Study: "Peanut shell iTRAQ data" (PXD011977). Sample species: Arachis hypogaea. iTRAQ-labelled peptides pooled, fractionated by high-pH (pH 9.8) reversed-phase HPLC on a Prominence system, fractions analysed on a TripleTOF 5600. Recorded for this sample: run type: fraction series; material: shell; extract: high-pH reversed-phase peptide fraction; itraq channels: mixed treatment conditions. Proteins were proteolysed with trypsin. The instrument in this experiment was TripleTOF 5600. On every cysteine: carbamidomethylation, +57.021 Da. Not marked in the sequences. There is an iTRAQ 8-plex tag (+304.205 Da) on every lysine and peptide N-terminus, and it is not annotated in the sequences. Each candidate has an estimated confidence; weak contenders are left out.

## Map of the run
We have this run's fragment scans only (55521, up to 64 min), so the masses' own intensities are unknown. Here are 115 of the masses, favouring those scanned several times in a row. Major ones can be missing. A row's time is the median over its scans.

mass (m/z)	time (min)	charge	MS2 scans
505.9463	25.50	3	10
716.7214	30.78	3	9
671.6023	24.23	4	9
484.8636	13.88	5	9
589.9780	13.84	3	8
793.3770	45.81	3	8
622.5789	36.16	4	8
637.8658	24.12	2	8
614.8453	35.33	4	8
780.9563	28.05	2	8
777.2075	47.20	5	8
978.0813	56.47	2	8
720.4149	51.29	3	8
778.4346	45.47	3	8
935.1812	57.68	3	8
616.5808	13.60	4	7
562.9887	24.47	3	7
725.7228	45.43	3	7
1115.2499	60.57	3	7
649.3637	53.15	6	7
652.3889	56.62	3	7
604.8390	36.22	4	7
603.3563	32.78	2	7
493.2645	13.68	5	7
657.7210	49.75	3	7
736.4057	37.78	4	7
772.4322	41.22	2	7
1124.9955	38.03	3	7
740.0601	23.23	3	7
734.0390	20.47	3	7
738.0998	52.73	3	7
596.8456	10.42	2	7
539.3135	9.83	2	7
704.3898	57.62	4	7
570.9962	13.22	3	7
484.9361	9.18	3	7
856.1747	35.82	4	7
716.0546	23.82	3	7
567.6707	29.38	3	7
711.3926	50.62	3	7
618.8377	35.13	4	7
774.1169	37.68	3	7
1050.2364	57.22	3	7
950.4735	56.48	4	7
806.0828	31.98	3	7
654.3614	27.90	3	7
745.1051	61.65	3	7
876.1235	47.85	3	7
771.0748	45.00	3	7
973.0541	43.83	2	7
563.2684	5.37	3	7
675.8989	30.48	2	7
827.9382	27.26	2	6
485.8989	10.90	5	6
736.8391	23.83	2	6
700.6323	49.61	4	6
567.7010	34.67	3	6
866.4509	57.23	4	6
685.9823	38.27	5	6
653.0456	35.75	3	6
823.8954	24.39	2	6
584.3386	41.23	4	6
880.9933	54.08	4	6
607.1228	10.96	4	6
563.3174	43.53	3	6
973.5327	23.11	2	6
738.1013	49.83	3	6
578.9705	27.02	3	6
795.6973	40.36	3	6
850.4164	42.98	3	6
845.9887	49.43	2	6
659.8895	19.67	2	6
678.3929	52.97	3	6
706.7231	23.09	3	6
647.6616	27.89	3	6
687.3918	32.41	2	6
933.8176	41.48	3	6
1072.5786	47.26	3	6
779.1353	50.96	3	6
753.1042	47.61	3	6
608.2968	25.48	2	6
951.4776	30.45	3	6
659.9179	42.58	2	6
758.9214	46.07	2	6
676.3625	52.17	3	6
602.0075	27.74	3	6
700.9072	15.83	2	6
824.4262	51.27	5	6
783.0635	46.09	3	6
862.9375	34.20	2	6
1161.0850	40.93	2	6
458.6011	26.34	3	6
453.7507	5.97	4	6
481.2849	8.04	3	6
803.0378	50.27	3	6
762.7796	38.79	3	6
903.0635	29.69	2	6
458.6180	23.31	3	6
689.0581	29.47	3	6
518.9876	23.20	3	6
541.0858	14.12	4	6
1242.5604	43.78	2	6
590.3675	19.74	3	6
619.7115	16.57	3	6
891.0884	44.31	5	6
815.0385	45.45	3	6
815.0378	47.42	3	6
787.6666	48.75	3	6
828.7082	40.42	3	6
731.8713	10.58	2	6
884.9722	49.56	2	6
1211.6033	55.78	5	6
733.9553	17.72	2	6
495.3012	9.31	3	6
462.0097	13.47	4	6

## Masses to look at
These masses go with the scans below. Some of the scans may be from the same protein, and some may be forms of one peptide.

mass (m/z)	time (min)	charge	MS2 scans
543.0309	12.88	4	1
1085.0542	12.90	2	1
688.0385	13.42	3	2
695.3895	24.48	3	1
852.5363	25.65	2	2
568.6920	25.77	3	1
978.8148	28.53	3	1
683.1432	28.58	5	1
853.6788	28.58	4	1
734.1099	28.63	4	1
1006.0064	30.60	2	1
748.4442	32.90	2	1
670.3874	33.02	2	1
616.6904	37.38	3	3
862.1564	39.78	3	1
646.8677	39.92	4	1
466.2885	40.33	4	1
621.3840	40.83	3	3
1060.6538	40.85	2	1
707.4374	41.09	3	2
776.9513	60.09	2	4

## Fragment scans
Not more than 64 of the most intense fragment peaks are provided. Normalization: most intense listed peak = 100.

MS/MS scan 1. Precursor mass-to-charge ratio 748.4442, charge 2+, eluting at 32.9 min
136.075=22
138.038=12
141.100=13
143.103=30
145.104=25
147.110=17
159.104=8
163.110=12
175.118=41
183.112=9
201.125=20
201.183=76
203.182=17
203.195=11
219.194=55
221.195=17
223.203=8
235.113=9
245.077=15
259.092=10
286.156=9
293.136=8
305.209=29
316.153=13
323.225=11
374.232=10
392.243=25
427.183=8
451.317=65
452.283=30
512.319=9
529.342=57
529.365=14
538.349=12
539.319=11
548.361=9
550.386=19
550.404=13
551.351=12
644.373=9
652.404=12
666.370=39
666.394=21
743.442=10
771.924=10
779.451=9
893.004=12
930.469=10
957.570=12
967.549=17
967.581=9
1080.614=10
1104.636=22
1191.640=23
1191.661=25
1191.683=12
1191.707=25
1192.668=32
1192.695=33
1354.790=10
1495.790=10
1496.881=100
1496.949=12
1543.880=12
Leading candidate: SFITVDLIQR
Chance of being right: 99%
Also possible: none
Source protein: Thioesterase domain-containing protein (Ahy_B02g058044, A0A445ADQ1)
What each peak is: 175.12: y1 | 286.16: y2-NH3 | 305.21: cleaved tag | 392.24: b1 | 512.32: y4-NH3 | 529.34: y4 | 539.32: b2 | 644.37: y5 | 652.40: b3 | 743.44: y6 | 957.57: y8 | 967.55: b6 | 1080.61: b7 | 1104.64: y9

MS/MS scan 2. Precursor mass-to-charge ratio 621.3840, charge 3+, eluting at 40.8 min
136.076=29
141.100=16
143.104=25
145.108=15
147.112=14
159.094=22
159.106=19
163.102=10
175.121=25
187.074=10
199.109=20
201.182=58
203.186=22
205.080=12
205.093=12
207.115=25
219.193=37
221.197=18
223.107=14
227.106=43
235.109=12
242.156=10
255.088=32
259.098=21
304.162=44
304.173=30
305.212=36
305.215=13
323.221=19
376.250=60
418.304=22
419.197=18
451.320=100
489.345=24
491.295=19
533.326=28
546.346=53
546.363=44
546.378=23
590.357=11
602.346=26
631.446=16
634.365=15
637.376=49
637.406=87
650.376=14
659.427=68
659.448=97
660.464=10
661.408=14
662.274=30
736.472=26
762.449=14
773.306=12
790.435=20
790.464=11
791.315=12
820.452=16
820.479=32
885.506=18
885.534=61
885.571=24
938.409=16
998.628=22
Leading candidate: ALGLPEIQVWK
Chance of being right: 99%
Also possible: none
Source protein: aspartate kinase (Ahy_A06g029498, A0A445CTJ3)
What each peak is: 159.09: immonium W | 305.22: cleaved tag | 376.25: b1 | 451.32: y1 | 489.35: b2 | 546.36: b3 | 602.35: y7^2+ | 631.45: a4 | 637.41: y2 | 650.38: y8-NH3^2+ | 659.45: b4 | 736.47: y3 | 885.53: b6 | 998.63: b7

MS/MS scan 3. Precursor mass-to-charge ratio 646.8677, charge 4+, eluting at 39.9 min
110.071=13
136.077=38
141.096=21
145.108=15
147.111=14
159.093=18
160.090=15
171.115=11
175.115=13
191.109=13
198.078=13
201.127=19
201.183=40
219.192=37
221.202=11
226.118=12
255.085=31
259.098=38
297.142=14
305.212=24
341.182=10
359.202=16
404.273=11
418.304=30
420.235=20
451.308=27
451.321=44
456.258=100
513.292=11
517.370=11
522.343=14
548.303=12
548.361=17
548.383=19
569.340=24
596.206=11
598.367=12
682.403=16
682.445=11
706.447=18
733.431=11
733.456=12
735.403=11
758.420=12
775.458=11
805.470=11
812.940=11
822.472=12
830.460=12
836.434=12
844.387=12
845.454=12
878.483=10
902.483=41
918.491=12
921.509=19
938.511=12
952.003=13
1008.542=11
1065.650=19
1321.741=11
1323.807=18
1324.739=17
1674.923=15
Leading candidate: DQVSIIPFRGDAAEVLLPPSR
Chance of being right: 90%
Also possible: none
Source protein: Mg-protoporphyrin IX chelatase (Ahy_B05g078844, A0A444Z872)
What each peak is: 305.21: cleaved tag | 359.20: y3 | 420.24: b1 | 456.26: y4 | 548.30: b2 | 569.34: y5 | 758.42: b11-NH3^2+ | 812.94: y15^2+ | 830.46: b5-NH3 | 902.48: b14^2+ | 952.00: b15^2+ | 1008.54: b16^2+ | 1674.92: b13

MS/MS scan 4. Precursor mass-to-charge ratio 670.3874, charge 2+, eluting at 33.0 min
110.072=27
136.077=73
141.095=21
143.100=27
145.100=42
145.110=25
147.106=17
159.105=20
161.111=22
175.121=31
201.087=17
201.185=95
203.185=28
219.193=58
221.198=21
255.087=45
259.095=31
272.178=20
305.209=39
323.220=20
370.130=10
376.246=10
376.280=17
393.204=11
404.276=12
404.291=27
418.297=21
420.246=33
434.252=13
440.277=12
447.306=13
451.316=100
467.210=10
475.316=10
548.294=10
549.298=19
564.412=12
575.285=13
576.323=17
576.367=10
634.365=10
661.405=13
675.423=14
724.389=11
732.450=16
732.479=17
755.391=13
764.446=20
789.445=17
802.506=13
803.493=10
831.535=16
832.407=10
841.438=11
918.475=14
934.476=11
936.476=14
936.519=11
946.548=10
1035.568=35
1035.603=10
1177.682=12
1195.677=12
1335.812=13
Leading candidate: VGDVFFVPR
Chance of being right: 85%
Also possible: none
Source protein: Cupin type-1 domain-containing protein (Ahy_B03g068481, A0A445AA44)
What each peak is: 175.12: y1 | 305.21: cleaved tag | 376.28: a1 | 404.28: b1 | 576.32: b3 | 764.45: y6 | 918.48: y8-H2O | 936.48: y8

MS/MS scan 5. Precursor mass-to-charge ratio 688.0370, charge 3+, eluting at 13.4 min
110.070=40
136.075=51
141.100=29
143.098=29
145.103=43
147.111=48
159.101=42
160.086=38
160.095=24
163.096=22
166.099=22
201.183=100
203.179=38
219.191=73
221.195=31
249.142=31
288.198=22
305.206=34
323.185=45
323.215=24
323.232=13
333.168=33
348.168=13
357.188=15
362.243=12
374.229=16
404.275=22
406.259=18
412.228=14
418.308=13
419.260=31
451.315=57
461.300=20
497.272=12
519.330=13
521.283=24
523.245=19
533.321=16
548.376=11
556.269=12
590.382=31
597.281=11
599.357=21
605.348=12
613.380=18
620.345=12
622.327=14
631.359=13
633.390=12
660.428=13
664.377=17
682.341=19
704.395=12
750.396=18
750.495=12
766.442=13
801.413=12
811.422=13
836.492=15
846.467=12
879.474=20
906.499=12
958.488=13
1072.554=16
Leading candidate: unassigned

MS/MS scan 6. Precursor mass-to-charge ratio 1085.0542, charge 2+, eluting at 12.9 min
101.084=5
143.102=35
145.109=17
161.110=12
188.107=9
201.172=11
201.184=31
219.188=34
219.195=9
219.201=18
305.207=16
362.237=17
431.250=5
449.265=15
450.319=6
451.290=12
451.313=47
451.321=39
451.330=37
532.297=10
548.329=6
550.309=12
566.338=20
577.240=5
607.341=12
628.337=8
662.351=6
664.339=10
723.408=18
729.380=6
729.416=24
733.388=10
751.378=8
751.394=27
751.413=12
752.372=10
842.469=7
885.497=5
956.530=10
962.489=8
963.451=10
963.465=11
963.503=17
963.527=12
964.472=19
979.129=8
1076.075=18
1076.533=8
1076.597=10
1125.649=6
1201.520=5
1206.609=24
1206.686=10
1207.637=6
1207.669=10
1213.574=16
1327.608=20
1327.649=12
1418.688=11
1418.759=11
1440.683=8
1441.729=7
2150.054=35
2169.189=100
Leading candidate: GSTGGSPDSYNLYDK
Chance of being right: 99%
Also possible: none
Source protein: Cupin type-1 domain-containing protein (Ahy_B03g068481, A0A445AA44)
What each peak is: 362.24: b1 | 431.25: b2-H2O | 449.27: b2 | 451.32: y1 | 532.30: b3-H2O | 548.33: y2-H2O | 550.31: b3 | 566.34: y2 | 607.34: b4 | 729.42: y3 | 733.39: b6-H2O | 751.39: b6 | 956.53: y5 | 963.47: b8 | 1076.53: parent-NH3^2+ | 1206.61: y7 | 1213.57: b10 | 1327.61: b11 | 1418.69: y9 | 1440.68: b12

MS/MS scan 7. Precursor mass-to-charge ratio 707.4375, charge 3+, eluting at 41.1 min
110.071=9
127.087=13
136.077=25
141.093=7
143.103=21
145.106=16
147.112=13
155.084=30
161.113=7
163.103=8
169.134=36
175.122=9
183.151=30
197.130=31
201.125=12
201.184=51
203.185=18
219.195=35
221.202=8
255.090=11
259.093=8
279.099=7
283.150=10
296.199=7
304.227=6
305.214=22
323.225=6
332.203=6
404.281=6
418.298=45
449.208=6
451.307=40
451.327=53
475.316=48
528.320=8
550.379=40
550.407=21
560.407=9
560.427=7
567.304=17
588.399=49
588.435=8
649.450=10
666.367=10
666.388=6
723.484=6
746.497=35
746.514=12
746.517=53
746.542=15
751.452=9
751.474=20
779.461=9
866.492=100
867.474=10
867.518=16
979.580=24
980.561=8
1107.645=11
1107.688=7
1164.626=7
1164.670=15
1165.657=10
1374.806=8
Leading candidate: LGLYDIQGPIPVVK
Chance of being right: 99%
Also possible: none
Source protein: Sec23/Sec24 trunk domain-containing protein (Ahy_B03g068661, A0A445AAG1)
What each peak is: 136.08: immonium Y | 296.20: internal PVV | 305.21: cleaved tag | 418.30: b1 | 449.21: internal GLYD | 451.33: y1 | 475.32: b2 | 550.38: y2 | 560.41: a3 | 588.40: b3 | 649.45: y3 | 746.51: y4 | 751.47: b4 | 866.49: b5 | 979.58: b6 | 1107.65: b7 | 1164.67: b8 | 1374.81: b10

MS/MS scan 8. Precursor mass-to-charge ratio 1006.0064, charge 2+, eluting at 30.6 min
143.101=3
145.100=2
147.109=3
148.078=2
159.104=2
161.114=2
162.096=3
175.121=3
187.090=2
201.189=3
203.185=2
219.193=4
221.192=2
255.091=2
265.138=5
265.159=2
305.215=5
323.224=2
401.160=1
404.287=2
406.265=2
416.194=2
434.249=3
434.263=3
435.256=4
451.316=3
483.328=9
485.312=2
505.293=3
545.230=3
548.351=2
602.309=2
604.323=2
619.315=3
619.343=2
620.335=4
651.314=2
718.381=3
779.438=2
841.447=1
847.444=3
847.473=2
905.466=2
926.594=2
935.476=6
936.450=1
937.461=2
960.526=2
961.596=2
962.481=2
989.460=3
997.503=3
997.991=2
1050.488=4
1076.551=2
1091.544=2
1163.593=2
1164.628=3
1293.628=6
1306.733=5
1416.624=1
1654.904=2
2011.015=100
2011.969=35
Leading candidate: unknown

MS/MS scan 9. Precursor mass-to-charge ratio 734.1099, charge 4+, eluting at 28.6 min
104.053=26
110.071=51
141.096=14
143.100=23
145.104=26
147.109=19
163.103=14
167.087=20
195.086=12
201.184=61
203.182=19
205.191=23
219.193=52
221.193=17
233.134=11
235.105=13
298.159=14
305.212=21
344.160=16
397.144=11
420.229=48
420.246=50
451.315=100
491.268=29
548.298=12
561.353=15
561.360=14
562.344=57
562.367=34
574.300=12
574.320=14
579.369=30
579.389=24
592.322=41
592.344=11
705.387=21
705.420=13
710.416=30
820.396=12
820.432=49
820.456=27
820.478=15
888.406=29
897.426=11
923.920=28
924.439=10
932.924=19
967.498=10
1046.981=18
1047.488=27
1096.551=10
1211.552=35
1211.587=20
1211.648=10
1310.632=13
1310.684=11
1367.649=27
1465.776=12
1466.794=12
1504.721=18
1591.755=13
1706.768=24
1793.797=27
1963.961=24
Leading candidate: DATIDFEDVGHSDSAVEMMQK
Chance of being right: 99%
Also possible: none
Source protein: Cytochrome b5 heme-binding domain-containing protein (Ahy_A02g009698, A0A445EHT4)
What each peak is: 104.05: immonium M | 110.07: immonium H | 195.09: internal GH | 305.21: cleaved tag | 397.14: internal GHSD | 420.25: b1 | 451.32: y1 | 491.27: b2 | 561.36: y2-H2O | 562.34: y2-NH3 | 574.32: b3-H2O | 579.37: y2 | 592.32: b3 | 705.42: b4 | 710.42: y3 | 820.43: b5 | 888.41: b14-H2O^2+ | 897.43: b14^2+ | 923.92: b15-H2O^2+ | 932.92: b15^2+ | 967.50: b6 | 1046.98: b17^2+ | 1047.49: b17^2+ M+1 | 1096.55: b7 | 1211.59: b8 | 1310.63: b9 | 1367.65: b10 | 1504.72: b11 | 1591.76: b12 | 1706.77: b13 | 1793.80: b14

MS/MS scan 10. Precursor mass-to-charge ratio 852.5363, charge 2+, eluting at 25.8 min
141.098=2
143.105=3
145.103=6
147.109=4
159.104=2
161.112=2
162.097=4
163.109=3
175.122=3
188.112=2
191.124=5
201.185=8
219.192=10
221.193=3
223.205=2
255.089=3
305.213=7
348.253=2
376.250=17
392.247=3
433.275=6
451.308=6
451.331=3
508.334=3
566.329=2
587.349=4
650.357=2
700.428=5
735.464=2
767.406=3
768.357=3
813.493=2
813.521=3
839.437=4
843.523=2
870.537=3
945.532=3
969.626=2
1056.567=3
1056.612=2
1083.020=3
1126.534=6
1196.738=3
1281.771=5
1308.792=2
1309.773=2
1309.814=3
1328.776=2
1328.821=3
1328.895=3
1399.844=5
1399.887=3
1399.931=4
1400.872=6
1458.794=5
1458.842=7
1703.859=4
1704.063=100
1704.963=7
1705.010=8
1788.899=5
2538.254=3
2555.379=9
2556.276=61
Leading candidate: AGPGILGVNLGK
Chance of being right: 90%
Also possible: none
Source protein: Dihydroorotate dehydrogenase (quinone), mitochondrial (Ahy_B09g099659, A0A444XUE9)
What each peak is: 305.21: cleaved tag | 348.25: a1 | 376.25: b1 | 433.28: b2 | 508.33: y2 | 587.35: b4 | 700.43: b5 | 735.46: y4 | 813.52: b6 | 843.52: parent-H2O^2+ | 870.54: b7 | 1196.74: b10 | 1328.82: y11 | 1704.06: parent

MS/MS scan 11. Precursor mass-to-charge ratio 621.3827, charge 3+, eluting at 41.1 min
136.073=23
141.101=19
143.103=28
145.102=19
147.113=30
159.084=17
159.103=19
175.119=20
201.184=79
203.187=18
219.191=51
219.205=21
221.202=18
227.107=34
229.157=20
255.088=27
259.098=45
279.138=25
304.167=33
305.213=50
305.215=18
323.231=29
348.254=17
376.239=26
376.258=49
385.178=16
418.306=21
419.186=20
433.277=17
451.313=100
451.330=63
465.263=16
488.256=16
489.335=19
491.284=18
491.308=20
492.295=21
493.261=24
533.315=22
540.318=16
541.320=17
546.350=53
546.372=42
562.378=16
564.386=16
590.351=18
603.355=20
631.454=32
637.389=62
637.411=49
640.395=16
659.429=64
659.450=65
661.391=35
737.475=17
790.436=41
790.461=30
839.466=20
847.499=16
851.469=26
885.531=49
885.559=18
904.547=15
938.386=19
The same precursor as scan 2 and at about the same time. Shared peaks include that scan's b2, b3, b4, b6 and y1.
Leading candidate: ALGLPEIQVWK
Chance of being right: 99%
Also possible: none
Source protein: aspartate kinase (Ahy_A06g029498, A0A445CTJ3)
What each peak is: 305.21: cleaved tag | 348.25: a1 | 451.31: y1 | 489.34: b2 | 546.35: b3 | 637.39: y2 | 659.45: b4 | 847.50: y4-NH3 | 885.53: b6

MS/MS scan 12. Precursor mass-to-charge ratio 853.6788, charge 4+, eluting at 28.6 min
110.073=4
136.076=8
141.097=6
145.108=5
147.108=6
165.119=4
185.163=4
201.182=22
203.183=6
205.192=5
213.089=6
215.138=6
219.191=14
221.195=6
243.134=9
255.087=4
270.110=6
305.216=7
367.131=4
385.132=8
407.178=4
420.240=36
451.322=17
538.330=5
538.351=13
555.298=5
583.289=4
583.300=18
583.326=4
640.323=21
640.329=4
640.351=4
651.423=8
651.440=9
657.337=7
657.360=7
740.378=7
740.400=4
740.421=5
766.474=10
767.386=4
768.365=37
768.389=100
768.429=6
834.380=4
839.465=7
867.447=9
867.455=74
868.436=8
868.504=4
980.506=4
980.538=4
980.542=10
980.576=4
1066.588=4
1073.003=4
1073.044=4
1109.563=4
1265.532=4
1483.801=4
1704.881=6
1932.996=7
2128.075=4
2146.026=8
Leading candidate: DYGQVIEASPDGDEFGPHDAQLDLSK
Chance of being right: 99%
Also possible: none
Source protein: Ureidoglycolate hydrolase (Ahy_B09g099120, A0A444XTU3)
What each peak is: 110.07: immonium H | 136.08: immonium Y | 213.09: internal PD | 215.14: internal IE-CO | 243.13: internal IE | 270.11: internal PDG | 305.22: cleaved tag | 420.24: b1 | 451.32: y1 | 538.35: y2 | 555.30: a2 | 583.30: b2 | 640.32: b3 | 651.44: y3 | 657.36: y9-NH3^2+ | 766.47: y4 | 768.37: y19^3+ | 768.39: b4 | 867.46: b5 | 980.54: b6 | 1073.04: y17^2+ | 1109.56: b7 | 1933.00: y15

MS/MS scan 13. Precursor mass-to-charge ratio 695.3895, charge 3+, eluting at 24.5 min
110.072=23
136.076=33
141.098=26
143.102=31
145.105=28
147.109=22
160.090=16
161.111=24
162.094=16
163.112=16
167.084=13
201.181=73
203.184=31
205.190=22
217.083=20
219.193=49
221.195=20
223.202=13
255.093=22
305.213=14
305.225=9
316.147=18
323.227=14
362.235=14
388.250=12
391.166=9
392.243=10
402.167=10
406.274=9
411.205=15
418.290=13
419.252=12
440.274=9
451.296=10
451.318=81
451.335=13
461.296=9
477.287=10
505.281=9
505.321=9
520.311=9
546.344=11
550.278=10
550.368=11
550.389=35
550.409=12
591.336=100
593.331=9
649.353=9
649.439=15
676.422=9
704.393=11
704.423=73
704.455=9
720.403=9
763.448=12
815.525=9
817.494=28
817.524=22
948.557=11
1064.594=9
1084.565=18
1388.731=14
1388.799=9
Leading candidate: TANLLMDENEVVK
Chance of being right: 90%
Also possible: none
Source protein: non-specific serine/threonine protein kinase (Ahy_Scaffold1g107173, A0A444WUW7)
What each peak is: 305.21: cleaved tag | 451.32: y1 | 550.39: y2 | 591.34: b3 | 704.42: b4 | 817.49: b5 | 948.56: b6

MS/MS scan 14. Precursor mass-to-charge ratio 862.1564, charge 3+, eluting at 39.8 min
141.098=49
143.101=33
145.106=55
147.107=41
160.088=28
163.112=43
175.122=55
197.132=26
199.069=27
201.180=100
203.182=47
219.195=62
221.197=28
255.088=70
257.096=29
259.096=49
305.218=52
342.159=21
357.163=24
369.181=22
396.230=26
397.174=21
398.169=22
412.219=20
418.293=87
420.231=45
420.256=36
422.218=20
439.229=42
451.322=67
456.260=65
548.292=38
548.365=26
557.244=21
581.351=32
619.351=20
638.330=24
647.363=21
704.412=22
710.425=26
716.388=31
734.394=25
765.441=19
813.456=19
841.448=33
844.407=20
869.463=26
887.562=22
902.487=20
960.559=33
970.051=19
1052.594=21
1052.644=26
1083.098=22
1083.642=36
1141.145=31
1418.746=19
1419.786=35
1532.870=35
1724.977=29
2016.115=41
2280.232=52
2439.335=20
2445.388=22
Same neutral mass as scan 3, at another charge and at about the same time. Shared peaks include that scan's b1, b2, b14^2+ and y4.
Leading candidate: DQVSIIPFRGDAAEVLLPPSR
Chance of being right: 99%
Also possible: none
Source protein: Mg-protoporphyrin IX chelatase (Ahy_B05g078844, A0A444Z872)
What each peak is: 175.12: y1 | 420.23: b1 | 439.23: y4-NH3 | 456.26: y4 | 548.29: b2 | 647.36: b3 | 716.39: b4-H2O | 734.39: b4 | 902.49: b14^2+ | 960.56: b6 | 1052.59: y10 | 1083.10: y20^2+ | 2016.12: b16

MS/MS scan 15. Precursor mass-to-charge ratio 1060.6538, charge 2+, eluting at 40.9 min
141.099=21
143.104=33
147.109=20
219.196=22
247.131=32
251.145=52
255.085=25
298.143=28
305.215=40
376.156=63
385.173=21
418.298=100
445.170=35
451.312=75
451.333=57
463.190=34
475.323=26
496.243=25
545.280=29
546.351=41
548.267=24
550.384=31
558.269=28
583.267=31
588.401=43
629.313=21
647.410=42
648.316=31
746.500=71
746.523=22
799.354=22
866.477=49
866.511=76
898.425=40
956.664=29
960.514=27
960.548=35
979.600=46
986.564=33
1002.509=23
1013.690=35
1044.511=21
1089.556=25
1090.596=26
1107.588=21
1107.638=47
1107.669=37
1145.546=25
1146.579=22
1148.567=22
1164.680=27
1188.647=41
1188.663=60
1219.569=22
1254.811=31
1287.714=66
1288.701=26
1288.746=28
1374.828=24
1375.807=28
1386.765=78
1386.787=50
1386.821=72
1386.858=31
The same neutral mass as scan 7, in a different charge state and at about the same time. Recurring here: that scan's b1, b2, b3, b5, b7, y2 and y4.
Leading candidate: LGLYDIQGPIPVVK
Chance of being right: 99%
Also possible: none
Source protein: Sec23/Sec24 trunk domain-containing protein (Ahy_B03g068661, A0A445AAG1)
What each peak is: 305.22: cleaved tag | 418.30: b1 | 451.31: y1 | 475.32: b2 | 550.38: y2 | 588.40: b3 | 746.50: y4 | 866.48: b5 | 956.66: y6 | 1090.60: b7-NH3 | 1107.64: b7 | 1254.81: y9

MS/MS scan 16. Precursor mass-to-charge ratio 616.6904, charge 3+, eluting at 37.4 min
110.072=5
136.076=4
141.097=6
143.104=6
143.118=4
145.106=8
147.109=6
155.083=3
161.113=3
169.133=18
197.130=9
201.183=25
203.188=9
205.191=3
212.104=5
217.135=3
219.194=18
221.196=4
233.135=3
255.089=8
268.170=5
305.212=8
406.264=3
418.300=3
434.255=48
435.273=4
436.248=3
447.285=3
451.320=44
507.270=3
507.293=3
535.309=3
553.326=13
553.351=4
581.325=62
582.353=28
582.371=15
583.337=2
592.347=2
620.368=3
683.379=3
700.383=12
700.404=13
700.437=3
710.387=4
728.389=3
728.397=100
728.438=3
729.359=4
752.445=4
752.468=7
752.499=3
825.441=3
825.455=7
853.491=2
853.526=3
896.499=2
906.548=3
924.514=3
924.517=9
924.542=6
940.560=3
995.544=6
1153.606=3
Leading candidate: EFFPVATGLMK
Chance of being right: 99%
Also possible: none
Source protein: Uncharacterized protein (Ahy_A07g036323, A0A445CFV6)
What each peak is: 169.13: internal PV-CO | 197.13: internal PV | 305.21: cleaved tag | 406.26: a1 | 434.26: b1 | 451.32: y1 | 553.33: a2 | 581.33: b2 | 582.35: y2 | 700.40: a3 | 710.39: b3-H2O | 728.39: b3 | 752.47: y4 | 825.44: b4 | 853.53: y5 | 906.55: y6-H2O | 924.51: b5 | 924.54: y6 | 995.54: b6 | 1153.61: b8

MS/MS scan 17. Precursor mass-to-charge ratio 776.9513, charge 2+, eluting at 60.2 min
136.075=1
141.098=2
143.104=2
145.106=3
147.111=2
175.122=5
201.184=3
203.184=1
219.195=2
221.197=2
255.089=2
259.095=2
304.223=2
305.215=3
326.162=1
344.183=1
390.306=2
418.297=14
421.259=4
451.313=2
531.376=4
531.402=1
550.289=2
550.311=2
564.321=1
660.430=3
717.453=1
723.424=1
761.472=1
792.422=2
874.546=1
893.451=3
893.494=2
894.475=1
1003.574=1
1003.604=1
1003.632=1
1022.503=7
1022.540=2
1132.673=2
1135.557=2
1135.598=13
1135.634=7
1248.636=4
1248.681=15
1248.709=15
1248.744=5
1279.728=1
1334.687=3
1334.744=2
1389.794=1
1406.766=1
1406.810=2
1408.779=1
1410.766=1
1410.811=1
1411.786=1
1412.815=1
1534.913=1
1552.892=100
Leading candidate: LLETLEEFVR
Chance of being right: 99%
Also possible: none
Source protein: L-ascorbate peroxidase (Ahy_A08g040890, A0A445C0Z0)
What each peak is: 175.12: y1 | 305.22: cleaved tag | 344.18: internal LET | 390.31: a1 | 418.30: b1 | 421.26: y3 | 531.38: b2 | 550.29: y4 | 660.43: b3 | 761.47: b4 | 792.42: y6 | 874.55: b5 | 1003.60: b6 | 1022.50: y8 | 1135.60: y9 | 1279.73: b8 | 1552.89: parent

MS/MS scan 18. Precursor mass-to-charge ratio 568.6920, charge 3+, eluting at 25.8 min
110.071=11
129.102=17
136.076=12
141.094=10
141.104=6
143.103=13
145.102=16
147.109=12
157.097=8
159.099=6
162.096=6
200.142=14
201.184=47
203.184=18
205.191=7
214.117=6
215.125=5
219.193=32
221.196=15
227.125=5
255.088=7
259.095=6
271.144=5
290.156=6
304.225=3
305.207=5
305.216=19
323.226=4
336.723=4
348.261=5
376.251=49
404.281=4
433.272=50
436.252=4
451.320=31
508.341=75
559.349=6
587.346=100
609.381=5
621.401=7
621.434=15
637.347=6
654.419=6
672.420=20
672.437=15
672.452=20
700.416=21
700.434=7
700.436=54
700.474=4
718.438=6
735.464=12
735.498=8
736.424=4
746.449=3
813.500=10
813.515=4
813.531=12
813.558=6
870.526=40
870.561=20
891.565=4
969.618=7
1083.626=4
Same neutral mass as scan 10, at another charge and at about the same time. Recurring here: that scan's b1, b2, b4, b5, b6, b7, y2 and y4.
Leading candidate: AGPGILGVNLGK
Chance of being right: 99%
Also possible: none
Source protein: Dihydroorotate dehydrogenase (quinone), mitochondrial (Ahy_B09g099659, A0A444XUE9)
What each peak is: 129.10: internal GV-CO | 157.10: internal GV | 214.12: internal VN | 348.26: a1 | 376.25: b1 | 433.27: b2 | 451.32: y1 | 508.34: y2 | 559.35: a4 | 587.35: b4 | 621.43: y3 | 672.44: a5 | 700.43: b5 | 718.44: y4-NH3 | 735.46: y4 | 813.52: b6 | 870.53: b7 | 891.57: y6 | 969.62: b8

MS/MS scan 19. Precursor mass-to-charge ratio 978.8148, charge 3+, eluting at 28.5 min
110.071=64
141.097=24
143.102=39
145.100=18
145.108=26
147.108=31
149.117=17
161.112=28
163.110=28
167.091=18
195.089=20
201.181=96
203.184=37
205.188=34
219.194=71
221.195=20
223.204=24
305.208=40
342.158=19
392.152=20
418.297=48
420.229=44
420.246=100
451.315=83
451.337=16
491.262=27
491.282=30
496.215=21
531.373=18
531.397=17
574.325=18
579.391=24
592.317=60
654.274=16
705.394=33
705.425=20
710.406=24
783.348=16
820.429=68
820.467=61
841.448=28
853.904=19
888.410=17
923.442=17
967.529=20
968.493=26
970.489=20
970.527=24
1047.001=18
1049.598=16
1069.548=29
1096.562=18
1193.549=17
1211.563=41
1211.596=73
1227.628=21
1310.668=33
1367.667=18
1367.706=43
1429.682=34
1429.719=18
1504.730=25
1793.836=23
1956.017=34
Leading candidate: DATIDFEDVGHSDSAVEMMQK as its M+1 isotope
Chance of being right: 99%
Also possible: none
Source protein: Cytochrome b5 heme-binding domain-containing protein (Ahy_A02g009698, A0A445EHT4)
What each peak is: 110.07: immonium H | 305.21: cleaved tag | 420.25: b1 | 451.32: y1 | 491.28: b2 | 574.33: b3-H2O | 592.32: b3 | 705.39: b4 | 710.41: y3 | 820.43: b5 | 841.45: y4 | 853.90: b13^2+ | 888.41: b14-H2O^2+ | 970.49: y5 | 1047.00: b17^2+ | 1069.55: y6 | 1096.56: b7 | 1193.55: b8-H2O | 1211.56: b8 | 1227.63: y8 | 1310.67: b9 | 1367.67: b10 | 1429.68: y10 | 1504.73: b11 | 1793.84: b14

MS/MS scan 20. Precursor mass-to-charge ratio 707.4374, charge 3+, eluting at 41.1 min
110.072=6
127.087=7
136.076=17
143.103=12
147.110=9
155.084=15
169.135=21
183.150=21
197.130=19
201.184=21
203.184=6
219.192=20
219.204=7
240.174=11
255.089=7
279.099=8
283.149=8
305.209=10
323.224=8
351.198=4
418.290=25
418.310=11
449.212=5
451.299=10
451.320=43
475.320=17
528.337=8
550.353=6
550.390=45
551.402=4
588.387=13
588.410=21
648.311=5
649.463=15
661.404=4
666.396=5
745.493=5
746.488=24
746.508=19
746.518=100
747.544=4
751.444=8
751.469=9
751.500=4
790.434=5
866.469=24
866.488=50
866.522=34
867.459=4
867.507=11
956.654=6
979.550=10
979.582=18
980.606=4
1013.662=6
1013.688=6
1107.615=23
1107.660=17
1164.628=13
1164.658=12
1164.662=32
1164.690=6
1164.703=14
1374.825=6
The same precursor as scan 7 and at about the same time. Recurring here: that scan's b4, b5, b6, b8, y1, y2, y3 and y4.
Leading candidate: LGLYDIQGPIPVVK
Chance of being right: 99%
Also possible: none
Source protein: Sec23/Sec24 trunk domain-containing protein (Ahy_B03g068661, A0A445AAG1)
What each peak is: 136.08: immonium Y | 418.29: b1 | 451.32: y1 | 475.32: b2 | 550.39: y2 | 588.41: b3 | 649.46: y3 | 746.51: y4 | 751.47: b4 | 866.49: b5 | 956.65: y6 | 979.58: b6 | 1013.66: y7 | 1107.62: b7 | 1164.66: b8

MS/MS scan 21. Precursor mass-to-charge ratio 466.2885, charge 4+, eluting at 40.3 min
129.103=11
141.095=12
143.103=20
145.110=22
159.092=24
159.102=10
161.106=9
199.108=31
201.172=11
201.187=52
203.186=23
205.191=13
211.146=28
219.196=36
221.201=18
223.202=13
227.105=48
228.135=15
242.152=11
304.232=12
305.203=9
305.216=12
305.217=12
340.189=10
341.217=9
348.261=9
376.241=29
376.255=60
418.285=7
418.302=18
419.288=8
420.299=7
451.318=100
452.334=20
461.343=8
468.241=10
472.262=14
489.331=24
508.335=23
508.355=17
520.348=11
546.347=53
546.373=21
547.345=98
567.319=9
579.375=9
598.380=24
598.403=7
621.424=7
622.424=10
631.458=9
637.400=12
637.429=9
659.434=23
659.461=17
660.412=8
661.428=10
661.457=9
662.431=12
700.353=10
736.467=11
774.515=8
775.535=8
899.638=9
Same neutral mass as scan 11, at another charge. Shared peaks include that scan's b2, b3, b4, y1 and y2.
Leading candidate: ALGLPEIQVWK
Chance of being right: 99%
Also possible: none
Source protein: aspartate kinase (Ahy_A06g029498, A0A445CTJ3)
What each peak is: 159.09: immonium W | 340.19: internal LPE | 341.22: internal IQV | 348.26: a1 | 376.26: b1 | 451.32: y1 | 461.34: a2 | 468.24: internal PEIQ | 489.33: b2 | 546.35: b3 | 637.40: y2 | 659.43: b4 | 736.47: y3

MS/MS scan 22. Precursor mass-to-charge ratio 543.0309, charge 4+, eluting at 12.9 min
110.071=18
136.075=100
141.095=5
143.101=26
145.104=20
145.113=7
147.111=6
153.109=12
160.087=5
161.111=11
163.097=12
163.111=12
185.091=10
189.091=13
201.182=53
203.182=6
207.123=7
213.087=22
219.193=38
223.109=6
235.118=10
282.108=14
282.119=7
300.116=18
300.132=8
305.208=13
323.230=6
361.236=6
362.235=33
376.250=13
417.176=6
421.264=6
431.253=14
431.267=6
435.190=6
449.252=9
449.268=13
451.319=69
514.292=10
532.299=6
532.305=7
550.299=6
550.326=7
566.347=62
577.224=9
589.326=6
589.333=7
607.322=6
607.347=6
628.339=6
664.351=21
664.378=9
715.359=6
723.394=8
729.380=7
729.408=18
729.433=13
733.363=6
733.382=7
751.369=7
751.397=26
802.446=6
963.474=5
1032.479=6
Same neutral mass as scan 6, at another charge and at about the same time. Shared peaks include scan 6's b1, b2, b6, b8, y1, y2 and y3.
Leading candidate: GSTGGSPDSYNLYDK
Chance of being right: 99%
Also possible: none
Source protein: Cupin type-1 domain-containing protein (Ahy_B03g068481, A0A445AA44)
What each peak is: 136.08: immonium Y | 185.09: internal SP | 213.09: internal PD | 362.24: b1 | 431.25: b2-H2O | 449.27: b2 | 451.32: y1 | 532.31: b3-H2O | 566.35: y2 | 577.22: internal PDSYN | 589.33: b4-H2O | 664.35: b5 | 723.39: a6 | 729.41: y3 | 733.38: b6-H2O | 751.40: b6 | 963.47: b8 | 1032.48: b9-H2O

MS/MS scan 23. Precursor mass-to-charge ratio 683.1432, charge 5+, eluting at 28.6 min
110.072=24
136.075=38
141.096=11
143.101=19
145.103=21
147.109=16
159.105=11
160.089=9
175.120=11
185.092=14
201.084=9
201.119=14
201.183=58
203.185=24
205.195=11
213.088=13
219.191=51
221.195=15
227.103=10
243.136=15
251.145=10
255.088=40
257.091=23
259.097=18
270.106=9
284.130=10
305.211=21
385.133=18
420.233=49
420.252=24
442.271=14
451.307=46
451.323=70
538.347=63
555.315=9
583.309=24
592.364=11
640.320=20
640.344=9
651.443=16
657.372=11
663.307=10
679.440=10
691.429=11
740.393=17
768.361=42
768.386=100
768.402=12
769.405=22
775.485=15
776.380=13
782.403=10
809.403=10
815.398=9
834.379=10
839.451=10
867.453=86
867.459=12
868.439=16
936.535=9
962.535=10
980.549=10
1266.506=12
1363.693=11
Same neutral mass as scan 12, at another charge and at about the same time. Shared peaks include that scan's b2, b3, b4, b5, b6, y1, y2 and y3.
Leading candidate: DYGQVIEASPDGDEFGPHDAQLDLSK
Chance of being right: 90%
Also possible: none
Source protein: Ureidoglycolate hydrolase (Ahy_B09g099120, A0A444XTU3)
What each peak is: 110.07: immonium H | 136.08: immonium Y | 305.21: cleaved tag | 420.23: b1 | 451.32: y1 | 538.35: y2 | 555.32: a2 | 583.31: b2 | 640.32: b3 | 651.44: y3 | 740.39: a4 | 768.39: b4 | 867.45: b5 | 962.54: b6-H2O | 980.55: b6

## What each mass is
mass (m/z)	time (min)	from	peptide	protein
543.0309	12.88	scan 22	GSTGGSPDSYNLYDK	Cupin type-1 domain-containing protein (A0A445AA44)
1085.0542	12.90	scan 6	GSTGGSPDSYNLYDK	Cupin type-1 domain-containing protein (A0A445AA44)
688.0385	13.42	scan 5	no label	-
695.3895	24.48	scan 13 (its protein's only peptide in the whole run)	TANLLMDENEVVK	non-specific serine/threonine protein kinase (A0A444WUW7) (rests on one peptide)
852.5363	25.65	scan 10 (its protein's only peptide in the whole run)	AGPGILGVNLGK	Dihydroorotate dehydrogenase (quinone), mitochondrial (A0A444XUE9) (rests on one peptide)
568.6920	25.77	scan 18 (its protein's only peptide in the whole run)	AGPGILGVNLGK	Dihydroorotate dehydrogenase (quinone), mitochondrial (A0A444XUE9) (rests on one peptide)
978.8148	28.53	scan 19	DATIDFEDVGHSDSAVEMMQK as its M+1 isotope	Cytochrome b5 heme-binding domain-containing protein (A0A445EHT4)
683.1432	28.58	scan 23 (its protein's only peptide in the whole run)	DYGQVIEASPDGDEFGPHDAQLDLSK	Ureidoglycolate hydrolase (A0A444XTU3) (rests on one peptide)
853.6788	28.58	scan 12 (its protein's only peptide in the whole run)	DYGQVIEASPDGDEFGPHDAQLDLSK	Ureidoglycolate hydrolase (A0A444XTU3) (rests on one peptide)
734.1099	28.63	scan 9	DATIDFEDVGHSDSAVEMMQK	Cytochrome b5 heme-binding domain-containing protein (A0A445EHT4)
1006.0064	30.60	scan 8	no label	-
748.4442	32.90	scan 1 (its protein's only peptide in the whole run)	SFITVDLIQR	Thioesterase domain-containing protein (A0A445ADQ1) (rests on one peptide)
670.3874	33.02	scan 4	VGDVFFVPR	Cupin type-1 domain-containing protein (A0A445AA44)
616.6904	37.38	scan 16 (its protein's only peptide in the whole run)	EFFPVATGLMK	Uncharacterized protein (A0A445CFV6) (rests on one peptide)
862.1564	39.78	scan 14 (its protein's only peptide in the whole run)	DQVSIIPFRGDAAEVLLPPSR	Mg-protoporphyrin IX chelatase (A0A444Z872) (rests on one peptide)
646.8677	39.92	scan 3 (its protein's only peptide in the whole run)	DQVSIIPFRGDAAEVLLPPSR	Mg-protoporphyrin IX chelatase (A0A444Z872) (rests on one peptide)
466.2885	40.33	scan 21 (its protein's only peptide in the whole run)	ALGLPEIQVWK	aspartate kinase (A0A445CTJ3) (rests on one peptide)
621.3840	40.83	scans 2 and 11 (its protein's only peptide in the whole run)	ALGLPEIQVWK	aspartate kinase (A0A445CTJ3) (rests on one peptide)
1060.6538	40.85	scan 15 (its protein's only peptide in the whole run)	LGLYDIQGPIPVVK	Sec23/Sec24 trunk domain-containing protein (A0A445AAG1) (rests on one peptide)
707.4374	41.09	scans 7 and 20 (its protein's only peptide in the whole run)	LGLYDIQGPIPVVK	Sec23/Sec24 trunk domain-containing protein (A0A445AAG1) (rests on one peptide)
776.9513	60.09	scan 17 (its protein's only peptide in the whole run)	LLETLEEFVR	L-ascorbate peroxidase (A0A445C0Z0) (rests on one peptide)

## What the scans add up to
- Scans 4, 6 and 22: 2 peptides of Cupin type-1 domain-containing protein (Ahy_B03g068481, A0A445AA44). These scans cover residues 304-318 and 396-404 of its 602 residues.